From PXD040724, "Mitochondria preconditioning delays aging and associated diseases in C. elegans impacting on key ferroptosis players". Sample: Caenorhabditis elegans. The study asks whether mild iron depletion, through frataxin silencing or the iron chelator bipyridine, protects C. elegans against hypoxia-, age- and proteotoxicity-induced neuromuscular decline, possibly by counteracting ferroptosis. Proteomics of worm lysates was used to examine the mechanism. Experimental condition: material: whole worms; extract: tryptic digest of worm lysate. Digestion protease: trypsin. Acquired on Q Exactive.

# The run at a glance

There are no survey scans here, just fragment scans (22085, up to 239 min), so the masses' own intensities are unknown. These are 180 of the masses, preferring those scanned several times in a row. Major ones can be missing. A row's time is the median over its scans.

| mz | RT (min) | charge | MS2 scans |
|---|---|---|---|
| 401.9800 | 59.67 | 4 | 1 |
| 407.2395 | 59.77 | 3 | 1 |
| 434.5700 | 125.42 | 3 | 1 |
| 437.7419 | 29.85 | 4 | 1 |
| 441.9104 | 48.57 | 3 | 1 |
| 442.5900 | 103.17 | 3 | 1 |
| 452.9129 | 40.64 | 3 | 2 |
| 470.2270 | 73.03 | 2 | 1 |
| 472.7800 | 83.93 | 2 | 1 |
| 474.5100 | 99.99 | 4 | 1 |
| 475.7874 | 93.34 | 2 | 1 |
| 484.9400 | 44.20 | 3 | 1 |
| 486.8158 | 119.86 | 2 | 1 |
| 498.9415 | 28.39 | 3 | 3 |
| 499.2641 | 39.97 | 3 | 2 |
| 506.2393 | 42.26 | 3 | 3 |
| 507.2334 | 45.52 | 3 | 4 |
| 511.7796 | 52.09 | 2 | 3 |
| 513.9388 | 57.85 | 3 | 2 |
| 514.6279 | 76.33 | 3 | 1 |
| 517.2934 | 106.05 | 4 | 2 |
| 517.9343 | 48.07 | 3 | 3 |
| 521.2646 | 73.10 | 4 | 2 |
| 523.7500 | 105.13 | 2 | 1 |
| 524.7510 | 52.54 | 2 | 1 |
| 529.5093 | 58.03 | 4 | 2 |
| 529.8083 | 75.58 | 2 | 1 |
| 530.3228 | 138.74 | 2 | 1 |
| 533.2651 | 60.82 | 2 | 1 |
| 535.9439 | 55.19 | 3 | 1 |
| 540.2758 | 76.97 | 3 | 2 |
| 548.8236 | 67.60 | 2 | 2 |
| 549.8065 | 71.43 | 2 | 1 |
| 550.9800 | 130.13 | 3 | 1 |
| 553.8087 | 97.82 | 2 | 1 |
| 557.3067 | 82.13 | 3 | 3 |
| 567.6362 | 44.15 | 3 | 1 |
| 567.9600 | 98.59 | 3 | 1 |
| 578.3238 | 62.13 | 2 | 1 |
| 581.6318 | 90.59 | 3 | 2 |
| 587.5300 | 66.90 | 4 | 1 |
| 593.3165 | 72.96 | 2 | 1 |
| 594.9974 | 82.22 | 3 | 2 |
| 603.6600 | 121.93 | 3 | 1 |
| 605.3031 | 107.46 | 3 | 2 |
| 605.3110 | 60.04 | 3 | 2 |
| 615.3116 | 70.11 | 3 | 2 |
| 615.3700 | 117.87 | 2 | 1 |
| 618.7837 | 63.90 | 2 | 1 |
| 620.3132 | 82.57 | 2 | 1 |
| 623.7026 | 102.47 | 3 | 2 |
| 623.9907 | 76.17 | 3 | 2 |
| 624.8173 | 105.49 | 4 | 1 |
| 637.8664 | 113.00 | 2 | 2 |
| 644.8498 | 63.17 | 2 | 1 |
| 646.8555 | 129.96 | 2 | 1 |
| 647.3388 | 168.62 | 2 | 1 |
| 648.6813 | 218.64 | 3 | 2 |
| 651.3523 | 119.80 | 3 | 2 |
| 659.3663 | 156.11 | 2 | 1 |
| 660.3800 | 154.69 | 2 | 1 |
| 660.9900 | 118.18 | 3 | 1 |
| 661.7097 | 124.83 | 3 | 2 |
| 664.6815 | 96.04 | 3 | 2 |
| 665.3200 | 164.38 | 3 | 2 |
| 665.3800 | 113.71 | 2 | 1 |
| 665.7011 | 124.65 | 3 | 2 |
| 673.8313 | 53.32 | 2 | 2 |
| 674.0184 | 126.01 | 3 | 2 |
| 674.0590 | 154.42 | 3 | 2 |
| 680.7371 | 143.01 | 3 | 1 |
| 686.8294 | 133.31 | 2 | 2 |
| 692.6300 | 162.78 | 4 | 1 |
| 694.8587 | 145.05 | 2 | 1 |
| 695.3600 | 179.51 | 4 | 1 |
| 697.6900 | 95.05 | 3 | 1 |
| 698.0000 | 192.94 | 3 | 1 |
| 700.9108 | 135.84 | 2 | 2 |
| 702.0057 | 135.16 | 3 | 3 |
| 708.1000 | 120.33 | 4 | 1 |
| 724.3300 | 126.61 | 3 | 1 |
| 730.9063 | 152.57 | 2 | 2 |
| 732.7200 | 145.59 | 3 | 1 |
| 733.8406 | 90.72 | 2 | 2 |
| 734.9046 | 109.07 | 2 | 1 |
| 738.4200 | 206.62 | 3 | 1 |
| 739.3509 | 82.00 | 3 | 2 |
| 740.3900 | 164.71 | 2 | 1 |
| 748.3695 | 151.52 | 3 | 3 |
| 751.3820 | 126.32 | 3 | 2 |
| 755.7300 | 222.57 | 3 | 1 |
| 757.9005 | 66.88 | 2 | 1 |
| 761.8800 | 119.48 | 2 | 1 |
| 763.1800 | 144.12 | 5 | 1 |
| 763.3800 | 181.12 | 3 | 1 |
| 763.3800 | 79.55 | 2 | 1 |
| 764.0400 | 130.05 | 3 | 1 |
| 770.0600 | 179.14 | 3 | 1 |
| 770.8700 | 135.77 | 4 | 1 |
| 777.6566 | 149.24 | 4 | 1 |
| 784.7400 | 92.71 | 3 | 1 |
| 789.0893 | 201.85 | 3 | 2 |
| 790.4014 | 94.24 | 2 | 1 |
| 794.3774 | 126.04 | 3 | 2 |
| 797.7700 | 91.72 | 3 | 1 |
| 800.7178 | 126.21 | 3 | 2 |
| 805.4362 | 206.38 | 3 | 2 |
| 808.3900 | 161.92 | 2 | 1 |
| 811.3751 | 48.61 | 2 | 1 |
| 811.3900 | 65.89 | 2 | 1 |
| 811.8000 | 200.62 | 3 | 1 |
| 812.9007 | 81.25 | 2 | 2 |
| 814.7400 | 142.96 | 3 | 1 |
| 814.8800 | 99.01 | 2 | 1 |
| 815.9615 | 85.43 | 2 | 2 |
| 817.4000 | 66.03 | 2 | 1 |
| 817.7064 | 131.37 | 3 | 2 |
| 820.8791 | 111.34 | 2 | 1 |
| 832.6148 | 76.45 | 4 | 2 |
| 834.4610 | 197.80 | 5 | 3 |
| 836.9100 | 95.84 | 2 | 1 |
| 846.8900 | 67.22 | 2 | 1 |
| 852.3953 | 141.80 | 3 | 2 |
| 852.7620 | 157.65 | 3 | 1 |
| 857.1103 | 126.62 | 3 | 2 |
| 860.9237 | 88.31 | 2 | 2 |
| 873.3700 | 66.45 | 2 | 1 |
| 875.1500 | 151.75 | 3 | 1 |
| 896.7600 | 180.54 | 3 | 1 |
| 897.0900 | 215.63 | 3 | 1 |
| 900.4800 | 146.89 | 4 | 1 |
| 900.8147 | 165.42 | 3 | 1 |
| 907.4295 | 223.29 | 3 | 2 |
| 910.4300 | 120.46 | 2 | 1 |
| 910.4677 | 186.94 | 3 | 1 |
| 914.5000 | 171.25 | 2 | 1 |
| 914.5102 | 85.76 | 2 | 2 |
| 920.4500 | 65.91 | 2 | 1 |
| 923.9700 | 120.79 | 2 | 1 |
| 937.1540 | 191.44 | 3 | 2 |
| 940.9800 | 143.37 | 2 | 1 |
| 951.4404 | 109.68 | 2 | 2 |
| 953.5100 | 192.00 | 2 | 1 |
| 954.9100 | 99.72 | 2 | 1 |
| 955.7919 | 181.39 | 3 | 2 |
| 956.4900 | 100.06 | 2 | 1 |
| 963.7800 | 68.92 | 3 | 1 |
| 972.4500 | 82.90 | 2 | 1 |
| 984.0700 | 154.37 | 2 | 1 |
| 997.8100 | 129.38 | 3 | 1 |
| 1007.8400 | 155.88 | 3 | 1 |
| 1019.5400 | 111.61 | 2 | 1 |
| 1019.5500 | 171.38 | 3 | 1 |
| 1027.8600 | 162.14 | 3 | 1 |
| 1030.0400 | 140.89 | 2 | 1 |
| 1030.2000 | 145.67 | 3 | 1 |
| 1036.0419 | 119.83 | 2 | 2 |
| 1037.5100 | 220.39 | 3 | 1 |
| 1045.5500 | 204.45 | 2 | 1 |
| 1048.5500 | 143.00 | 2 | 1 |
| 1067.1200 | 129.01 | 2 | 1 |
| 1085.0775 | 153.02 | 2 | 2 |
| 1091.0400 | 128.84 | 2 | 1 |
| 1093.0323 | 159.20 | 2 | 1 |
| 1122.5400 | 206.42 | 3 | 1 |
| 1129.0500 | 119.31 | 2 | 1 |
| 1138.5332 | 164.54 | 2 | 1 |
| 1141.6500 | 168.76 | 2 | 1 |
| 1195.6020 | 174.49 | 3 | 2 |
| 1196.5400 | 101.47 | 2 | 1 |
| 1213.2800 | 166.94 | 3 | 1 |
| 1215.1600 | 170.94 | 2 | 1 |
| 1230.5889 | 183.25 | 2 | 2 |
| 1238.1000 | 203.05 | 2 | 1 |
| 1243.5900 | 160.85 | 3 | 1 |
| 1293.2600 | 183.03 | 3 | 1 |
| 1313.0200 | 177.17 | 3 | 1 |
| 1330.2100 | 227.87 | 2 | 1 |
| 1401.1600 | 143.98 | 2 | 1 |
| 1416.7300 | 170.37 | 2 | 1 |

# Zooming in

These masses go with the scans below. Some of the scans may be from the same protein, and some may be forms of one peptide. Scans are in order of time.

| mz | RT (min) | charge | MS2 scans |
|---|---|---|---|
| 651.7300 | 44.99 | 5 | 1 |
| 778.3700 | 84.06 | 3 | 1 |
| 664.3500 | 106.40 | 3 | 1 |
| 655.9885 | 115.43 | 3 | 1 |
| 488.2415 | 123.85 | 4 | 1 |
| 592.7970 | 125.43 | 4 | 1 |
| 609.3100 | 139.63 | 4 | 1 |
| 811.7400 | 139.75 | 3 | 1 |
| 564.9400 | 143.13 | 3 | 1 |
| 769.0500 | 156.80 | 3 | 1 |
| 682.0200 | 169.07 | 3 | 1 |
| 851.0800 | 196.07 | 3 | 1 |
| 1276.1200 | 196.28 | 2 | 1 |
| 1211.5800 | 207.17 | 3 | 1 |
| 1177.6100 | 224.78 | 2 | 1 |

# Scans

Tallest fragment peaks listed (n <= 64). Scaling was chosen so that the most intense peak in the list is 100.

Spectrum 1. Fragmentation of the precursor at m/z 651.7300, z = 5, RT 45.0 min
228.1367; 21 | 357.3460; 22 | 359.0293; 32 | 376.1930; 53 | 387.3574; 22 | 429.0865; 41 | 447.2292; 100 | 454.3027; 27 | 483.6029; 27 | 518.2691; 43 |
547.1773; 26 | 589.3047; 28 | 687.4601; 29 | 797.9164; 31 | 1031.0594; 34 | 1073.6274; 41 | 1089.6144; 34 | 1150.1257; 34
Leading candidate: QMLDPRPNNNVKPADDKAQSATTATAAAGGSR picked at isotope +1 (uncertain, 45%)
From: Ataxin-2 homolog (atx-2, G5ED29), if the peptide is right
Peak assignments: 376.19 y4, 447.23 y5, 518.27 y6, 589.30 y7

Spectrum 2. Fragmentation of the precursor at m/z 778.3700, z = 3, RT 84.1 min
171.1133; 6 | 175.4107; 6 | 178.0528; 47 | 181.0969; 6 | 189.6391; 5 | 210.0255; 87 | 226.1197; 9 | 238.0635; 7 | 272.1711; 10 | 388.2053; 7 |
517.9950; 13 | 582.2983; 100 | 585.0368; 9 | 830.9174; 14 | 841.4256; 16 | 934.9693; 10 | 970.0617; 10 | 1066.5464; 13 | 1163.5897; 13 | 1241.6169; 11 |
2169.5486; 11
Leading candidate: YQQPQVYMMPPQGQQQQPR picked at isotope +1 (uncertain, 50%)
From: Ataxin-2 homolog (atx-2, G5ED29), if the peptide is right
Peak assignments: 272.17 y2, 582.30 y10²⁺, 841.43 y7, 1066.55 y9, 1163.59 y10

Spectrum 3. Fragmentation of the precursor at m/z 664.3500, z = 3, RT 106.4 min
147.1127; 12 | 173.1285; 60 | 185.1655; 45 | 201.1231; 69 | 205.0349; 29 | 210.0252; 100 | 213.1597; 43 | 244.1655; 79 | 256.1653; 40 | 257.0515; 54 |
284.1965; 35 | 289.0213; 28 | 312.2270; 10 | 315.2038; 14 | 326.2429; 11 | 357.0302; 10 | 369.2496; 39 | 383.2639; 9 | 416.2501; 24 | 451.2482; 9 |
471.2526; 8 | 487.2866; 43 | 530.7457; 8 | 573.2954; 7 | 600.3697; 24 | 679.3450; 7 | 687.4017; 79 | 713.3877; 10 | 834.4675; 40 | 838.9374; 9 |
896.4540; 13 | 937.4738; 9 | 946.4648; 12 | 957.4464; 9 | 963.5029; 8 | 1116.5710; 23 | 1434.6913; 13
Leading candidate: VTDLKNWGNEFSIATAPK (secure, 99%)
From: Ataxin-2 homolog (atx-2, G5ED29)
Peak assignments: 147.11 y1, 173.13 a2, 201.12 b2, 244.17 y2, 315.20 y3, 416.25 y4, 471.25 DLKN internal, 487.29 y5, 600.37 y6, 687.40 y7, 834.47 y8, 896.45 b8-H2O, 937.47 y17-H2O²⁺, 963.50 y9, 1116.57 y11-H2O, 1434.69 y13

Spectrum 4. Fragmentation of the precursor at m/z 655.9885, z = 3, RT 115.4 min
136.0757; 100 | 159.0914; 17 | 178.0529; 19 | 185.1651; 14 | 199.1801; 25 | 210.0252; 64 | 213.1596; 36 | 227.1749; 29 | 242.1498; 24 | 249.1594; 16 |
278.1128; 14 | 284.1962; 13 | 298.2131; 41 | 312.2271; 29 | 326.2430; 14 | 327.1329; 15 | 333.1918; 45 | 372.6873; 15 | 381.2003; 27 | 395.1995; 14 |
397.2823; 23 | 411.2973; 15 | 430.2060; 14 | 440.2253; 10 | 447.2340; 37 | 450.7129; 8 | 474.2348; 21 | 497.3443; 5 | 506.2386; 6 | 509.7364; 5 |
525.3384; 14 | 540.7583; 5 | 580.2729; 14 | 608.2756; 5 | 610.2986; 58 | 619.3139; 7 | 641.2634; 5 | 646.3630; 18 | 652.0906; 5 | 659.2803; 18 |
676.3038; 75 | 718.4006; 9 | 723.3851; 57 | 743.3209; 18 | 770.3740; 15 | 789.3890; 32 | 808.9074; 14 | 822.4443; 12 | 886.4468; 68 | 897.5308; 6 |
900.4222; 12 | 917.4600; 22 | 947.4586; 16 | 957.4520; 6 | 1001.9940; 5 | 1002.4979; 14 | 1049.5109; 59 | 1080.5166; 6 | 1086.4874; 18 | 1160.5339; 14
Leading candidate: FGKGDGNLQYYLYNWK (secure, 99%)
From: Probable glycylpeptide N-tetradecanoyltransferase (nmt-1, P46548)
Peak assignments: 136.08 immonium Y, 159.09 immonium W, 242.15 LQ internal, 278.11 YN internal, 327.13 YY internal, 333.19 b3, 395.20 b8²⁺, 430.21 y3-NH3, 447.23 y3, 450.71 b9-NH3²⁺, 540.76 b10²⁺, 610.30 y4, 659.28 b7-NH3, 676.30 b7, 723.39 y5, 789.39 b8, 886.45 y6, 900.42 b9-NH3, 917.46 b9, 1049.51 y7, 1080.52 b10, 1160.53 y8-NH3

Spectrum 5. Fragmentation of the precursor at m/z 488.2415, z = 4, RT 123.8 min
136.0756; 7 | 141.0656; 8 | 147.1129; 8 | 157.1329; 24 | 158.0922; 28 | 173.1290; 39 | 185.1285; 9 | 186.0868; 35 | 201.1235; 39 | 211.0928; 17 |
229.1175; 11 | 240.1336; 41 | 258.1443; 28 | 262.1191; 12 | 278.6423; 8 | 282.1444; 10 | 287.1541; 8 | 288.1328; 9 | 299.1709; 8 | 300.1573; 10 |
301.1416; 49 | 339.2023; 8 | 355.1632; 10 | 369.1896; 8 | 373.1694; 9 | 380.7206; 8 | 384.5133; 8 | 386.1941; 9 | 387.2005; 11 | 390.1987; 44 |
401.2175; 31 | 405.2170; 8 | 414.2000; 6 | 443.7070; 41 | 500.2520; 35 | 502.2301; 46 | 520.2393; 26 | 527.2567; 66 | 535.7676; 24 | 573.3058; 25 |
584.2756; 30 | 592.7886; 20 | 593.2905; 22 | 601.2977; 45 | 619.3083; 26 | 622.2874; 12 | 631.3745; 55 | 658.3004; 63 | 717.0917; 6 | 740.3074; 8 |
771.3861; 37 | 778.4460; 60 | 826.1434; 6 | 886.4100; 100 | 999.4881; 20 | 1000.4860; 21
Leading candidate: EKFDVFNALDLMHNEK (secure, 99%)
From: Probable glycylpeptide N-tetradecanoyltransferase (nmt-1, P46548)
Peak assignments: 147.11 y1, 157.13 AL-CO internal, 158.09 NA-CO internal, 185.13 AL internal, 186.09 NA internal, 201.12 LD-CO internal, 229.12 LD internal, 240.13 b2-H2O, 258.14 b2, 262.12 FN internal, 299.17 NAL internal, 300.16 ALD internal, 373.17 y3-NH3, 386.19 y6²⁺, 387.20 b3-H2O, 390.20 y3, 405.22 b3, 414.20 NALD internal, 443.71 y7²⁺, 500.25 y8²⁺, 502.23 b4-H2O, 520.24 b4, 527.26 y4, 535.77 y9²⁺, 584.28 y10-NH3²⁺, 592.79 y10²⁺, 593.29 y10²⁺ isotope, 601.30 b5-H2O, 619.31 b5, 658.30 y5, 771.39 y6, 886.41 y7, 999.49 y8, 1000.49 y8 isotope

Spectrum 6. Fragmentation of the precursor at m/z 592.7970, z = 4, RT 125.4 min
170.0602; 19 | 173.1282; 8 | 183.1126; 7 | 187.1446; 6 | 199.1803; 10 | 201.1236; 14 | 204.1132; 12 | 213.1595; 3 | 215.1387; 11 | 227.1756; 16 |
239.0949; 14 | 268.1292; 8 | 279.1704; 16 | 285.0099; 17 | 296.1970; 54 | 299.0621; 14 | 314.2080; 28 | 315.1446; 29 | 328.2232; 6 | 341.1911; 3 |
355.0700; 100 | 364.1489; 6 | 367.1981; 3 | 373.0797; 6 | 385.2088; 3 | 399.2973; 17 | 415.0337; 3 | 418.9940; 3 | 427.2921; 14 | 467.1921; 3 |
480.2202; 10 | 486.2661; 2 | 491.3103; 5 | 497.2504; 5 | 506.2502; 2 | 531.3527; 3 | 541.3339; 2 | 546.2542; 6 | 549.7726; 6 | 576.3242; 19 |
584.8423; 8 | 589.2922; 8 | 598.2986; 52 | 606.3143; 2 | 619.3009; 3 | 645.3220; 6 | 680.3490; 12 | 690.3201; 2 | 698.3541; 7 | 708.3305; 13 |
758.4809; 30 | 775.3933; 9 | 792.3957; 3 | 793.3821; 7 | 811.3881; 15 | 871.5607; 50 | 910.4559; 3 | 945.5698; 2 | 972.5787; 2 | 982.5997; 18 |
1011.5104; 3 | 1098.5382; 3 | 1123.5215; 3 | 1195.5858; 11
Leading candidate: ITDFVSFYSLPSTVMGHTTHK (probable, 90%)
From: Probable glycylpeptide N-tetradecanoyltransferase (nmt-1, P46548)
Peak assignments: 187.14 a2, 215.14 b2, 364.15 TDF internal, 385.21 SLPS internal, 486.27 y4, 497.25 y9-H2O²⁺, 506.25 y9²⁺, 549.77 y10²⁺, 589.29 y11-H2O²⁺, 598.30 y11²⁺, 645.32 b6-H2O, 680.35 y6, 698.35 y13²⁺, 792.40 b7-H2O, 793.38 y7-H2O, 811.39 y7, 910.46 y8, 1011.51 y9, 1098.54 y10, 1195.59 y11

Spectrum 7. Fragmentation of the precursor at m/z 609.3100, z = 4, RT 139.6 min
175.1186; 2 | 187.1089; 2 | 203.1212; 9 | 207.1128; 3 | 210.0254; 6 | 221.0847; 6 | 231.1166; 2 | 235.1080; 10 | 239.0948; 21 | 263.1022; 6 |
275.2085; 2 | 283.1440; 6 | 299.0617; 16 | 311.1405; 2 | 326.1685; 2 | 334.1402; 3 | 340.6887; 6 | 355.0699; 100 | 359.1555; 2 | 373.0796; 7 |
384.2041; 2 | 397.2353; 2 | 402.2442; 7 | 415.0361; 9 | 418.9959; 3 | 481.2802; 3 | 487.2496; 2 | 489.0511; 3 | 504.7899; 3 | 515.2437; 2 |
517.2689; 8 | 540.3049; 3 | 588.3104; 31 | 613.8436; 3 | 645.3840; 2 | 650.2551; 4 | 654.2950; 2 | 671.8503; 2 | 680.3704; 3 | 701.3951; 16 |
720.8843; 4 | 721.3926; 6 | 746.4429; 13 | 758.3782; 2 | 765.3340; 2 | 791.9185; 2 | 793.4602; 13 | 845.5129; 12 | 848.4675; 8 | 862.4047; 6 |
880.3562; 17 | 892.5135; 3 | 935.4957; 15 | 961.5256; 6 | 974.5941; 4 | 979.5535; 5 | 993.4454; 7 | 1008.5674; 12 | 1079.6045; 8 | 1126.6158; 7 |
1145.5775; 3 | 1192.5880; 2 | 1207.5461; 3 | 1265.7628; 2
Leading candidate: MVFHYSDIVDFAYVTQEIKK picked at isotope +1 (secure, 99%)
From: Ataxin-2 homolog (atx-2, G5ED29)
Peak assignments: 203.12 a2, 231.12 b2, 275.21 y2, 334.14 DFA internal, 359.16 TQE internal, 384.20 VFH internal, 487.25 a4, 504.79 y8²⁺, 515.24 b4, 540.30 y9²⁺, 613.84 y10²⁺, 645.38 y5, 720.88 y12²⁺, 721.39 y12²⁺ isotope, 746.44 y6, 765.33 b6, 845.51 y7, 880.36 b7, 993.45 b8, 1008.57 y8, 1079.60 y9, 1207.55 b10

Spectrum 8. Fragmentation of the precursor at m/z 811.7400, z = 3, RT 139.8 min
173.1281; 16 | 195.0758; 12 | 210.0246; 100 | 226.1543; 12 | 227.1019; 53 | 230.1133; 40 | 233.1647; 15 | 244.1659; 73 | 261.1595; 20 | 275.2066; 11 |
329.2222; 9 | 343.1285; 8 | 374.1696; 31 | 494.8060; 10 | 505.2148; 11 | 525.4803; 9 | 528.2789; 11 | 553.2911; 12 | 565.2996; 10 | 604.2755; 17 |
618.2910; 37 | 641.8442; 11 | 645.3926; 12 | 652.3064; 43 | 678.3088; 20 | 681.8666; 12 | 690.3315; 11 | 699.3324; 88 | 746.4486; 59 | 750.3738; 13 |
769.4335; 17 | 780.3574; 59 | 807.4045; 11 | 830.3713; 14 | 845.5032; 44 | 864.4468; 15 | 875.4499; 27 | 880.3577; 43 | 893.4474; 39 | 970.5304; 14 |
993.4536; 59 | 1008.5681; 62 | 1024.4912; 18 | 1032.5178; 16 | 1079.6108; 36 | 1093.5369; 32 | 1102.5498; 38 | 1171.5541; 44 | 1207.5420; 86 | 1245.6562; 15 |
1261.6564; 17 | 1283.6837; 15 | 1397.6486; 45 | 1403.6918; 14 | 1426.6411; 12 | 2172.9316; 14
Leading candidate: MVFHYSDIVDFAYVTQEIKK (secure, 99%)
From: Ataxin-2 homolog (atx-2, G5ED29)
Peak assignments: 275.21 y2, 374.17 b6-H2O²⁺, 604.28 b10²⁺, 645.39 y5, 678.31 b5, 746.45 y6, 845.50 y7, 880.36 b7, 993.45 b8, 1008.57 y8, 1079.61 y9, 1093.54 y18-NH3²⁺, 1207.54 b10

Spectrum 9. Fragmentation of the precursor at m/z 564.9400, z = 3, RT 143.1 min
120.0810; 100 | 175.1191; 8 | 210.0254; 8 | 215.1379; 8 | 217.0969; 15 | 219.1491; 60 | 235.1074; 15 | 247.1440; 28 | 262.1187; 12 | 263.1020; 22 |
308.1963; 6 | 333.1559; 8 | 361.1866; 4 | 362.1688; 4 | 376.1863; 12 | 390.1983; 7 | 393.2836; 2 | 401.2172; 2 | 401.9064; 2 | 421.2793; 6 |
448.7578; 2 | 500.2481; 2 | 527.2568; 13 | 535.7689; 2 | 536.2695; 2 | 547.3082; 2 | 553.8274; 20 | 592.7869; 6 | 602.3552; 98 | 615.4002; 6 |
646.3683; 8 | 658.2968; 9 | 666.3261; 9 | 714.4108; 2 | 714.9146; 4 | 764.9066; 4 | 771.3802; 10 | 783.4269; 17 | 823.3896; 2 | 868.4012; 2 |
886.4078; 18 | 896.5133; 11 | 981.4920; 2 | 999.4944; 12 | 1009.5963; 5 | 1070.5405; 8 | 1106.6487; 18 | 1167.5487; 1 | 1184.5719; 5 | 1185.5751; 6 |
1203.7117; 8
Against scan 5, the neutral mass is about 257.14 Da lighter. Shared peaks include that scan's y4, y5, y6, y7, y8, y8²⁺, y9²⁺ and y10²⁺. Shifted by that mass: scan 5's b4 to 263.10 (b2 here), b5 to 362.17 (b3 here).
Leading candidate: FDVFNALDLMHNEK (secure, 99%)
From: Probable glycylpeptide N-tetradecanoyltransferase (nmt-1, P46548)
Peak assignments: 120.08 immonium F, 235.11 a2, 263.10 b2, 333.16 FNA internal, 361.19 VFN internal, 362.17 b3, 390.20 y3, 500.25 y8²⁺, 527.26 y4, 535.77 y9²⁺, 592.79 y10²⁺, 658.30 y5, 666.33 y11²⁺, 771.38 y6, 868.40 y7-H2O, 886.41 y7, 999.49 y8, 1167.55 y10-NH3, 1184.57 y10, 1185.58 y10 isotope
Probably co-isolated: FVELPPILHVQLMR (3+), giving 175.12 y1, 247.14 b2, 376.19 b3, 646.37 y5, 783.43 y6, 896.51 y7, 1009.60 y8, 1106.65 y9

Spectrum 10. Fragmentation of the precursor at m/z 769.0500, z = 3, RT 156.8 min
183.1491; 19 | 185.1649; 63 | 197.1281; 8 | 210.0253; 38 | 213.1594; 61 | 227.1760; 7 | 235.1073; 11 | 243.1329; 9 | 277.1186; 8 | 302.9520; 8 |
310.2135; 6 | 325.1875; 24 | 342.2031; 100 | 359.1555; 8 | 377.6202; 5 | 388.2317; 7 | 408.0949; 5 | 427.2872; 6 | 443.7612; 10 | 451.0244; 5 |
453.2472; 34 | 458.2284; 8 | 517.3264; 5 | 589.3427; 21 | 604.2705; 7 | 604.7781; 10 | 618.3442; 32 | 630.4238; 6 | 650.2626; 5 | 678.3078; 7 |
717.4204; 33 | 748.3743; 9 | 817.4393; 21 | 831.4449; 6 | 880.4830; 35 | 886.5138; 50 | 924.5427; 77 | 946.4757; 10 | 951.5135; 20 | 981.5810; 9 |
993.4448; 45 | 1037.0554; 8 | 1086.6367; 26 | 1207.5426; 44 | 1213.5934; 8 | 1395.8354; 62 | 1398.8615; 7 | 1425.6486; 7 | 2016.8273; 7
Compared with scan 8, this peptide measures about 128.07 Da lighter. Recurring here: scan 8's b5, b8, b10 and b10²⁺. Shifted by that mass: scan 8's y7 to 717.42 (y6 here), y8 to 880.48 (y7 here).
Leading candidate: MVFHYSDIVDFAYVTQEIK (probable, 90%)
From: Ataxin-2 homolog (atx-2, G5ED29)
Peak assignments: 359.16 TQE internal, 604.27 b10²⁺, 618.34 y5, 678.31 b5, 717.42 y6, 880.48 y7, 951.51 y8, 993.44 b8, 1207.54 b10, 1213.59 y10, 1425.65 b12

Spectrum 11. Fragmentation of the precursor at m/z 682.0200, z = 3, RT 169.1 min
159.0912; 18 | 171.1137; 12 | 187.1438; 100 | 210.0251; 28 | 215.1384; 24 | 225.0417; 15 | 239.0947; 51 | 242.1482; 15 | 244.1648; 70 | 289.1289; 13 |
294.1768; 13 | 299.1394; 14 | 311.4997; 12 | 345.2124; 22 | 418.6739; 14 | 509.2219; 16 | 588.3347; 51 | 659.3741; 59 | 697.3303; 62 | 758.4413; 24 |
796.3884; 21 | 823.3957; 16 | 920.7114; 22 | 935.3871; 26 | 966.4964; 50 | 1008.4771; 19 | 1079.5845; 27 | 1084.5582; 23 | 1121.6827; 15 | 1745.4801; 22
Leading candidate: TIYAAYLYYYVAGSVTPK picked at isotope +1 (probable, 90%)
From: Probable glycylpeptide N-tetradecanoyltransferase (nmt-1, P46548)
Peak assignments: 171.11 VA internal, 187.14 a2, 215.14 b2, 244.16 y2, 345.21 y3, 588.33 y6, 659.37 y7, 758.44 y8, 1084.56 y10

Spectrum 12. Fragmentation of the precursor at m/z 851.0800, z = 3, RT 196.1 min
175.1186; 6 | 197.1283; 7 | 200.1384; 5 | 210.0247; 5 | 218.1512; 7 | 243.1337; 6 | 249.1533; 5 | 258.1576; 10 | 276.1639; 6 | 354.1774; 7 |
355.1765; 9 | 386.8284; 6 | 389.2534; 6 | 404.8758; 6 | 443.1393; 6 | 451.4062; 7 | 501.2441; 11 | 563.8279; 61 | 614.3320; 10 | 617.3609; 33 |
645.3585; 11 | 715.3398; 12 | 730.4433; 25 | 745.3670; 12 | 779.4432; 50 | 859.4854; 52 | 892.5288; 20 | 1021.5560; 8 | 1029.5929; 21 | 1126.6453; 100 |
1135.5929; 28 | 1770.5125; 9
Leading candidate: WSNVDLSDEEQLNELYNLLTR (probable, 90%)
From: Probable glycylpeptide N-tetradecanoyltransferase (nmt-1, P46548)
Peak assignments: 175.12 y1, 258.16 y2-H2O, 276.16 y2, 389.25 y3, 715.34 b6, 779.44 y6, 892.53 y7, 1021.56 y8, 1135.59 y9

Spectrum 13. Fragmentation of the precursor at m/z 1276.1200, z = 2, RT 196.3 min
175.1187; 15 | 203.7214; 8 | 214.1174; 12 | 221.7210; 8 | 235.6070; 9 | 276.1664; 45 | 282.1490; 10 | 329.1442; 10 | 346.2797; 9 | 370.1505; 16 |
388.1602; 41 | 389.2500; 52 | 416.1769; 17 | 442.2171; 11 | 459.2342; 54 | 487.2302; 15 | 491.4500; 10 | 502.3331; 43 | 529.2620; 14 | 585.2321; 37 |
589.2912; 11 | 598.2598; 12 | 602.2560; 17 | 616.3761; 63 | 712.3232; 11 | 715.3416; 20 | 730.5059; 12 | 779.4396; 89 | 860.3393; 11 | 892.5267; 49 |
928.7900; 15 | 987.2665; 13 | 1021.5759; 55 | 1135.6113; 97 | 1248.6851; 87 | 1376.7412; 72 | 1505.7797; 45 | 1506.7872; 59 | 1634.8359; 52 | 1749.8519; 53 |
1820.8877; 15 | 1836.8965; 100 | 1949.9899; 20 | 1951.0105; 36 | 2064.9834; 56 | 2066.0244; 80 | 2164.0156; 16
Same neutral mass as scan 12, in a different charge state and at about the same time. The peaks in common include scan 12's b6, y1, y2, y3, y6, y7, y8 and y9.
Leading candidate: WSNVDLSDEEQLNELYNLLTR (secure, 99%)
From: Probable glycylpeptide N-tetradecanoyltransferase (nmt-1, P46548)
Peak assignments: 175.12 y1, 214.12 NV internal, 276.17 y2, 329.14 NVD internal, 370.15 b3-H2O, 388.16 b3, 389.25 y3, 416.18 SNVD internal, 459.23 a4, 487.23 b4, 502.33 y4, 585.23 b5-NH3, 602.26 b5, 616.38 y5, 715.34 b6, 779.44 y6, 892.53 y7, 1021.58 y8, 1135.61 y9, 1248.69 y10, 1376.74 y11, 1505.78 y12, 1506.79 y12 isotope, 1634.84 y13, 1749.85 y14, 1836.90 y15, 1949.99 y16, 2064.98 y17

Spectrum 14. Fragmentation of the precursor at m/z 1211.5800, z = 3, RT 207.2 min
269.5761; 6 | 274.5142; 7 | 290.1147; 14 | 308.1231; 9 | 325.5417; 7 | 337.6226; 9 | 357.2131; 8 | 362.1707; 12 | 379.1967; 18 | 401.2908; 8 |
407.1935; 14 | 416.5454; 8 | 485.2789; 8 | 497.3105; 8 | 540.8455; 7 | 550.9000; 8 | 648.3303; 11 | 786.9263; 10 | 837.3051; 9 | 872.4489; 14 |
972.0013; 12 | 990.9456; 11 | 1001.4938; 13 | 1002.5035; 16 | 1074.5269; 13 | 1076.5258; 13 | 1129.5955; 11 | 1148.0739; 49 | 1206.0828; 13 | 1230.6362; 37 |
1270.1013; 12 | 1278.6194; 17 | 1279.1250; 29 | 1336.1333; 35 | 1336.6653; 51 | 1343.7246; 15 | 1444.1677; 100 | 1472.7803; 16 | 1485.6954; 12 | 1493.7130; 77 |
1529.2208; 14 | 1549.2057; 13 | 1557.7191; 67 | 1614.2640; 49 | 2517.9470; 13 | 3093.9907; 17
Leading candidate: YSGVLGAVSQDFDFGMQC[+57.0215]VVEITKENENNLLR (probable, 90%)
From: Ataxin-2 homolog (atx-2, G5ED29)
Peak assignments: 290.11 b3-H2O, 308.12 b3, 357.21 SGVL internal, 379.20 a4, 401.29 y3, 407.19 b4, 648.33 b7, 872.45 y7, 1001.49 y8, 1002.50 y8 isotope, 1129.60 y9, 1230.64 y10, 1270.10 y21-NH3²⁺, 1278.62 y21²⁺, 1279.13 y21²⁺ isotope, 1336.13 y22²⁺, 1343.72 y11, 1472.78 y12, 1493.71 b27-H2O²⁺

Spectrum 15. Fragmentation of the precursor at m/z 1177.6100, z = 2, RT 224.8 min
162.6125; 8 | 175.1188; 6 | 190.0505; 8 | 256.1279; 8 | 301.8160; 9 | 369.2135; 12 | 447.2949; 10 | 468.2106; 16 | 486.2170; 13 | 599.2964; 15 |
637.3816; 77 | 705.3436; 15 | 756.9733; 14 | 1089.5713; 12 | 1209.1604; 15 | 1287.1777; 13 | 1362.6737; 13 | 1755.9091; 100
Leading candidate: [+42.0106]-STPTGLPALNGDVLSAINDMIGR (uncertain, 60%)
From: Ataxin-2 homolog (atx-2, G5ED29), if the peptide is right
Peak assignments: 175.12 y1, 256.13 PTG internal, 369.21 PTGL internal, 468.21 b5-H2O, 486.22 b5, 599.30 b6, 705.34 y6, 1089.57 y10, 1755.91 y17

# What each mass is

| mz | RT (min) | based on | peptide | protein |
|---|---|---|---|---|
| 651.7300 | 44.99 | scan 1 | QMLDPRPNNNVKPADDKAQSATTATAAAGGSR picked at isotope +1 (only a guess) | atx-2, if the peptide is right |
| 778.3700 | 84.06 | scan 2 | YQQPQVYMMPPQGQQQQPR picked at isotope +1 (uncertain) | atx-2, if the peptide is right |
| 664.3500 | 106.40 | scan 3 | VTDLKNWGNEFSIATAPK | atx-2 |
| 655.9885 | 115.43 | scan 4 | FGKGDGNLQYYLYNWK | nmt-1 |
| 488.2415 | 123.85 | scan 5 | EKFDVFNALDLMHNEK | nmt-1 |
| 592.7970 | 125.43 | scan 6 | ITDFVSFYSLPSTVMGHTTHK | nmt-1 |
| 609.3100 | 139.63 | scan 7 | MVFHYSDIVDFAYVTQEIKK picked at isotope +1 | atx-2 |
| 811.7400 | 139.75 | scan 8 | MVFHYSDIVDFAYVTQEIKK | atx-2 |
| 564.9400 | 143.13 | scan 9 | FDVFNALDLMHNEK | nmt-1 |
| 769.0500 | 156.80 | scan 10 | MVFHYSDIVDFAYVTQEIK | atx-2 |
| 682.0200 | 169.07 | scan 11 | TIYAAYLYYYVAGSVTPK picked at isotope +1 | nmt-1 |
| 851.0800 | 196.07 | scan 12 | WSNVDLSDEEQLNELYNLLTR | nmt-1 |
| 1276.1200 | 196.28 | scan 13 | WSNVDLSDEEQLNELYNLLTR | nmt-1 |
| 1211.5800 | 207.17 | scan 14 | YSGVLGAVSQDFDFGMQC[+57.0215]VVEITKENENNLLR | atx-2 |
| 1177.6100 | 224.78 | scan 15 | [+42.0106]-STPTGLPALNGDVLSAINDMIGR (uncertain) | atx-2, if the peptide is right |

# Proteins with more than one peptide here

- Scans 3, 7, 8, 10 and 14: 4 peptides of Ataxin-2 homolog (atx-2, G5ED29). These scans cover residues 36-67, 76-95 and 378-395 of its 959 residues. Scans 1, 2 and 15 may belong here too.
- Scans 4, 5, 6, 9, 11, 12 and 13: 6 peptides of Probable glycylpeptide N-tetradecanoyltransferase (nmt-1, P46548). These scans cover residues 111-131, 348-386, 399-414 and 421-436 of its 450 residues.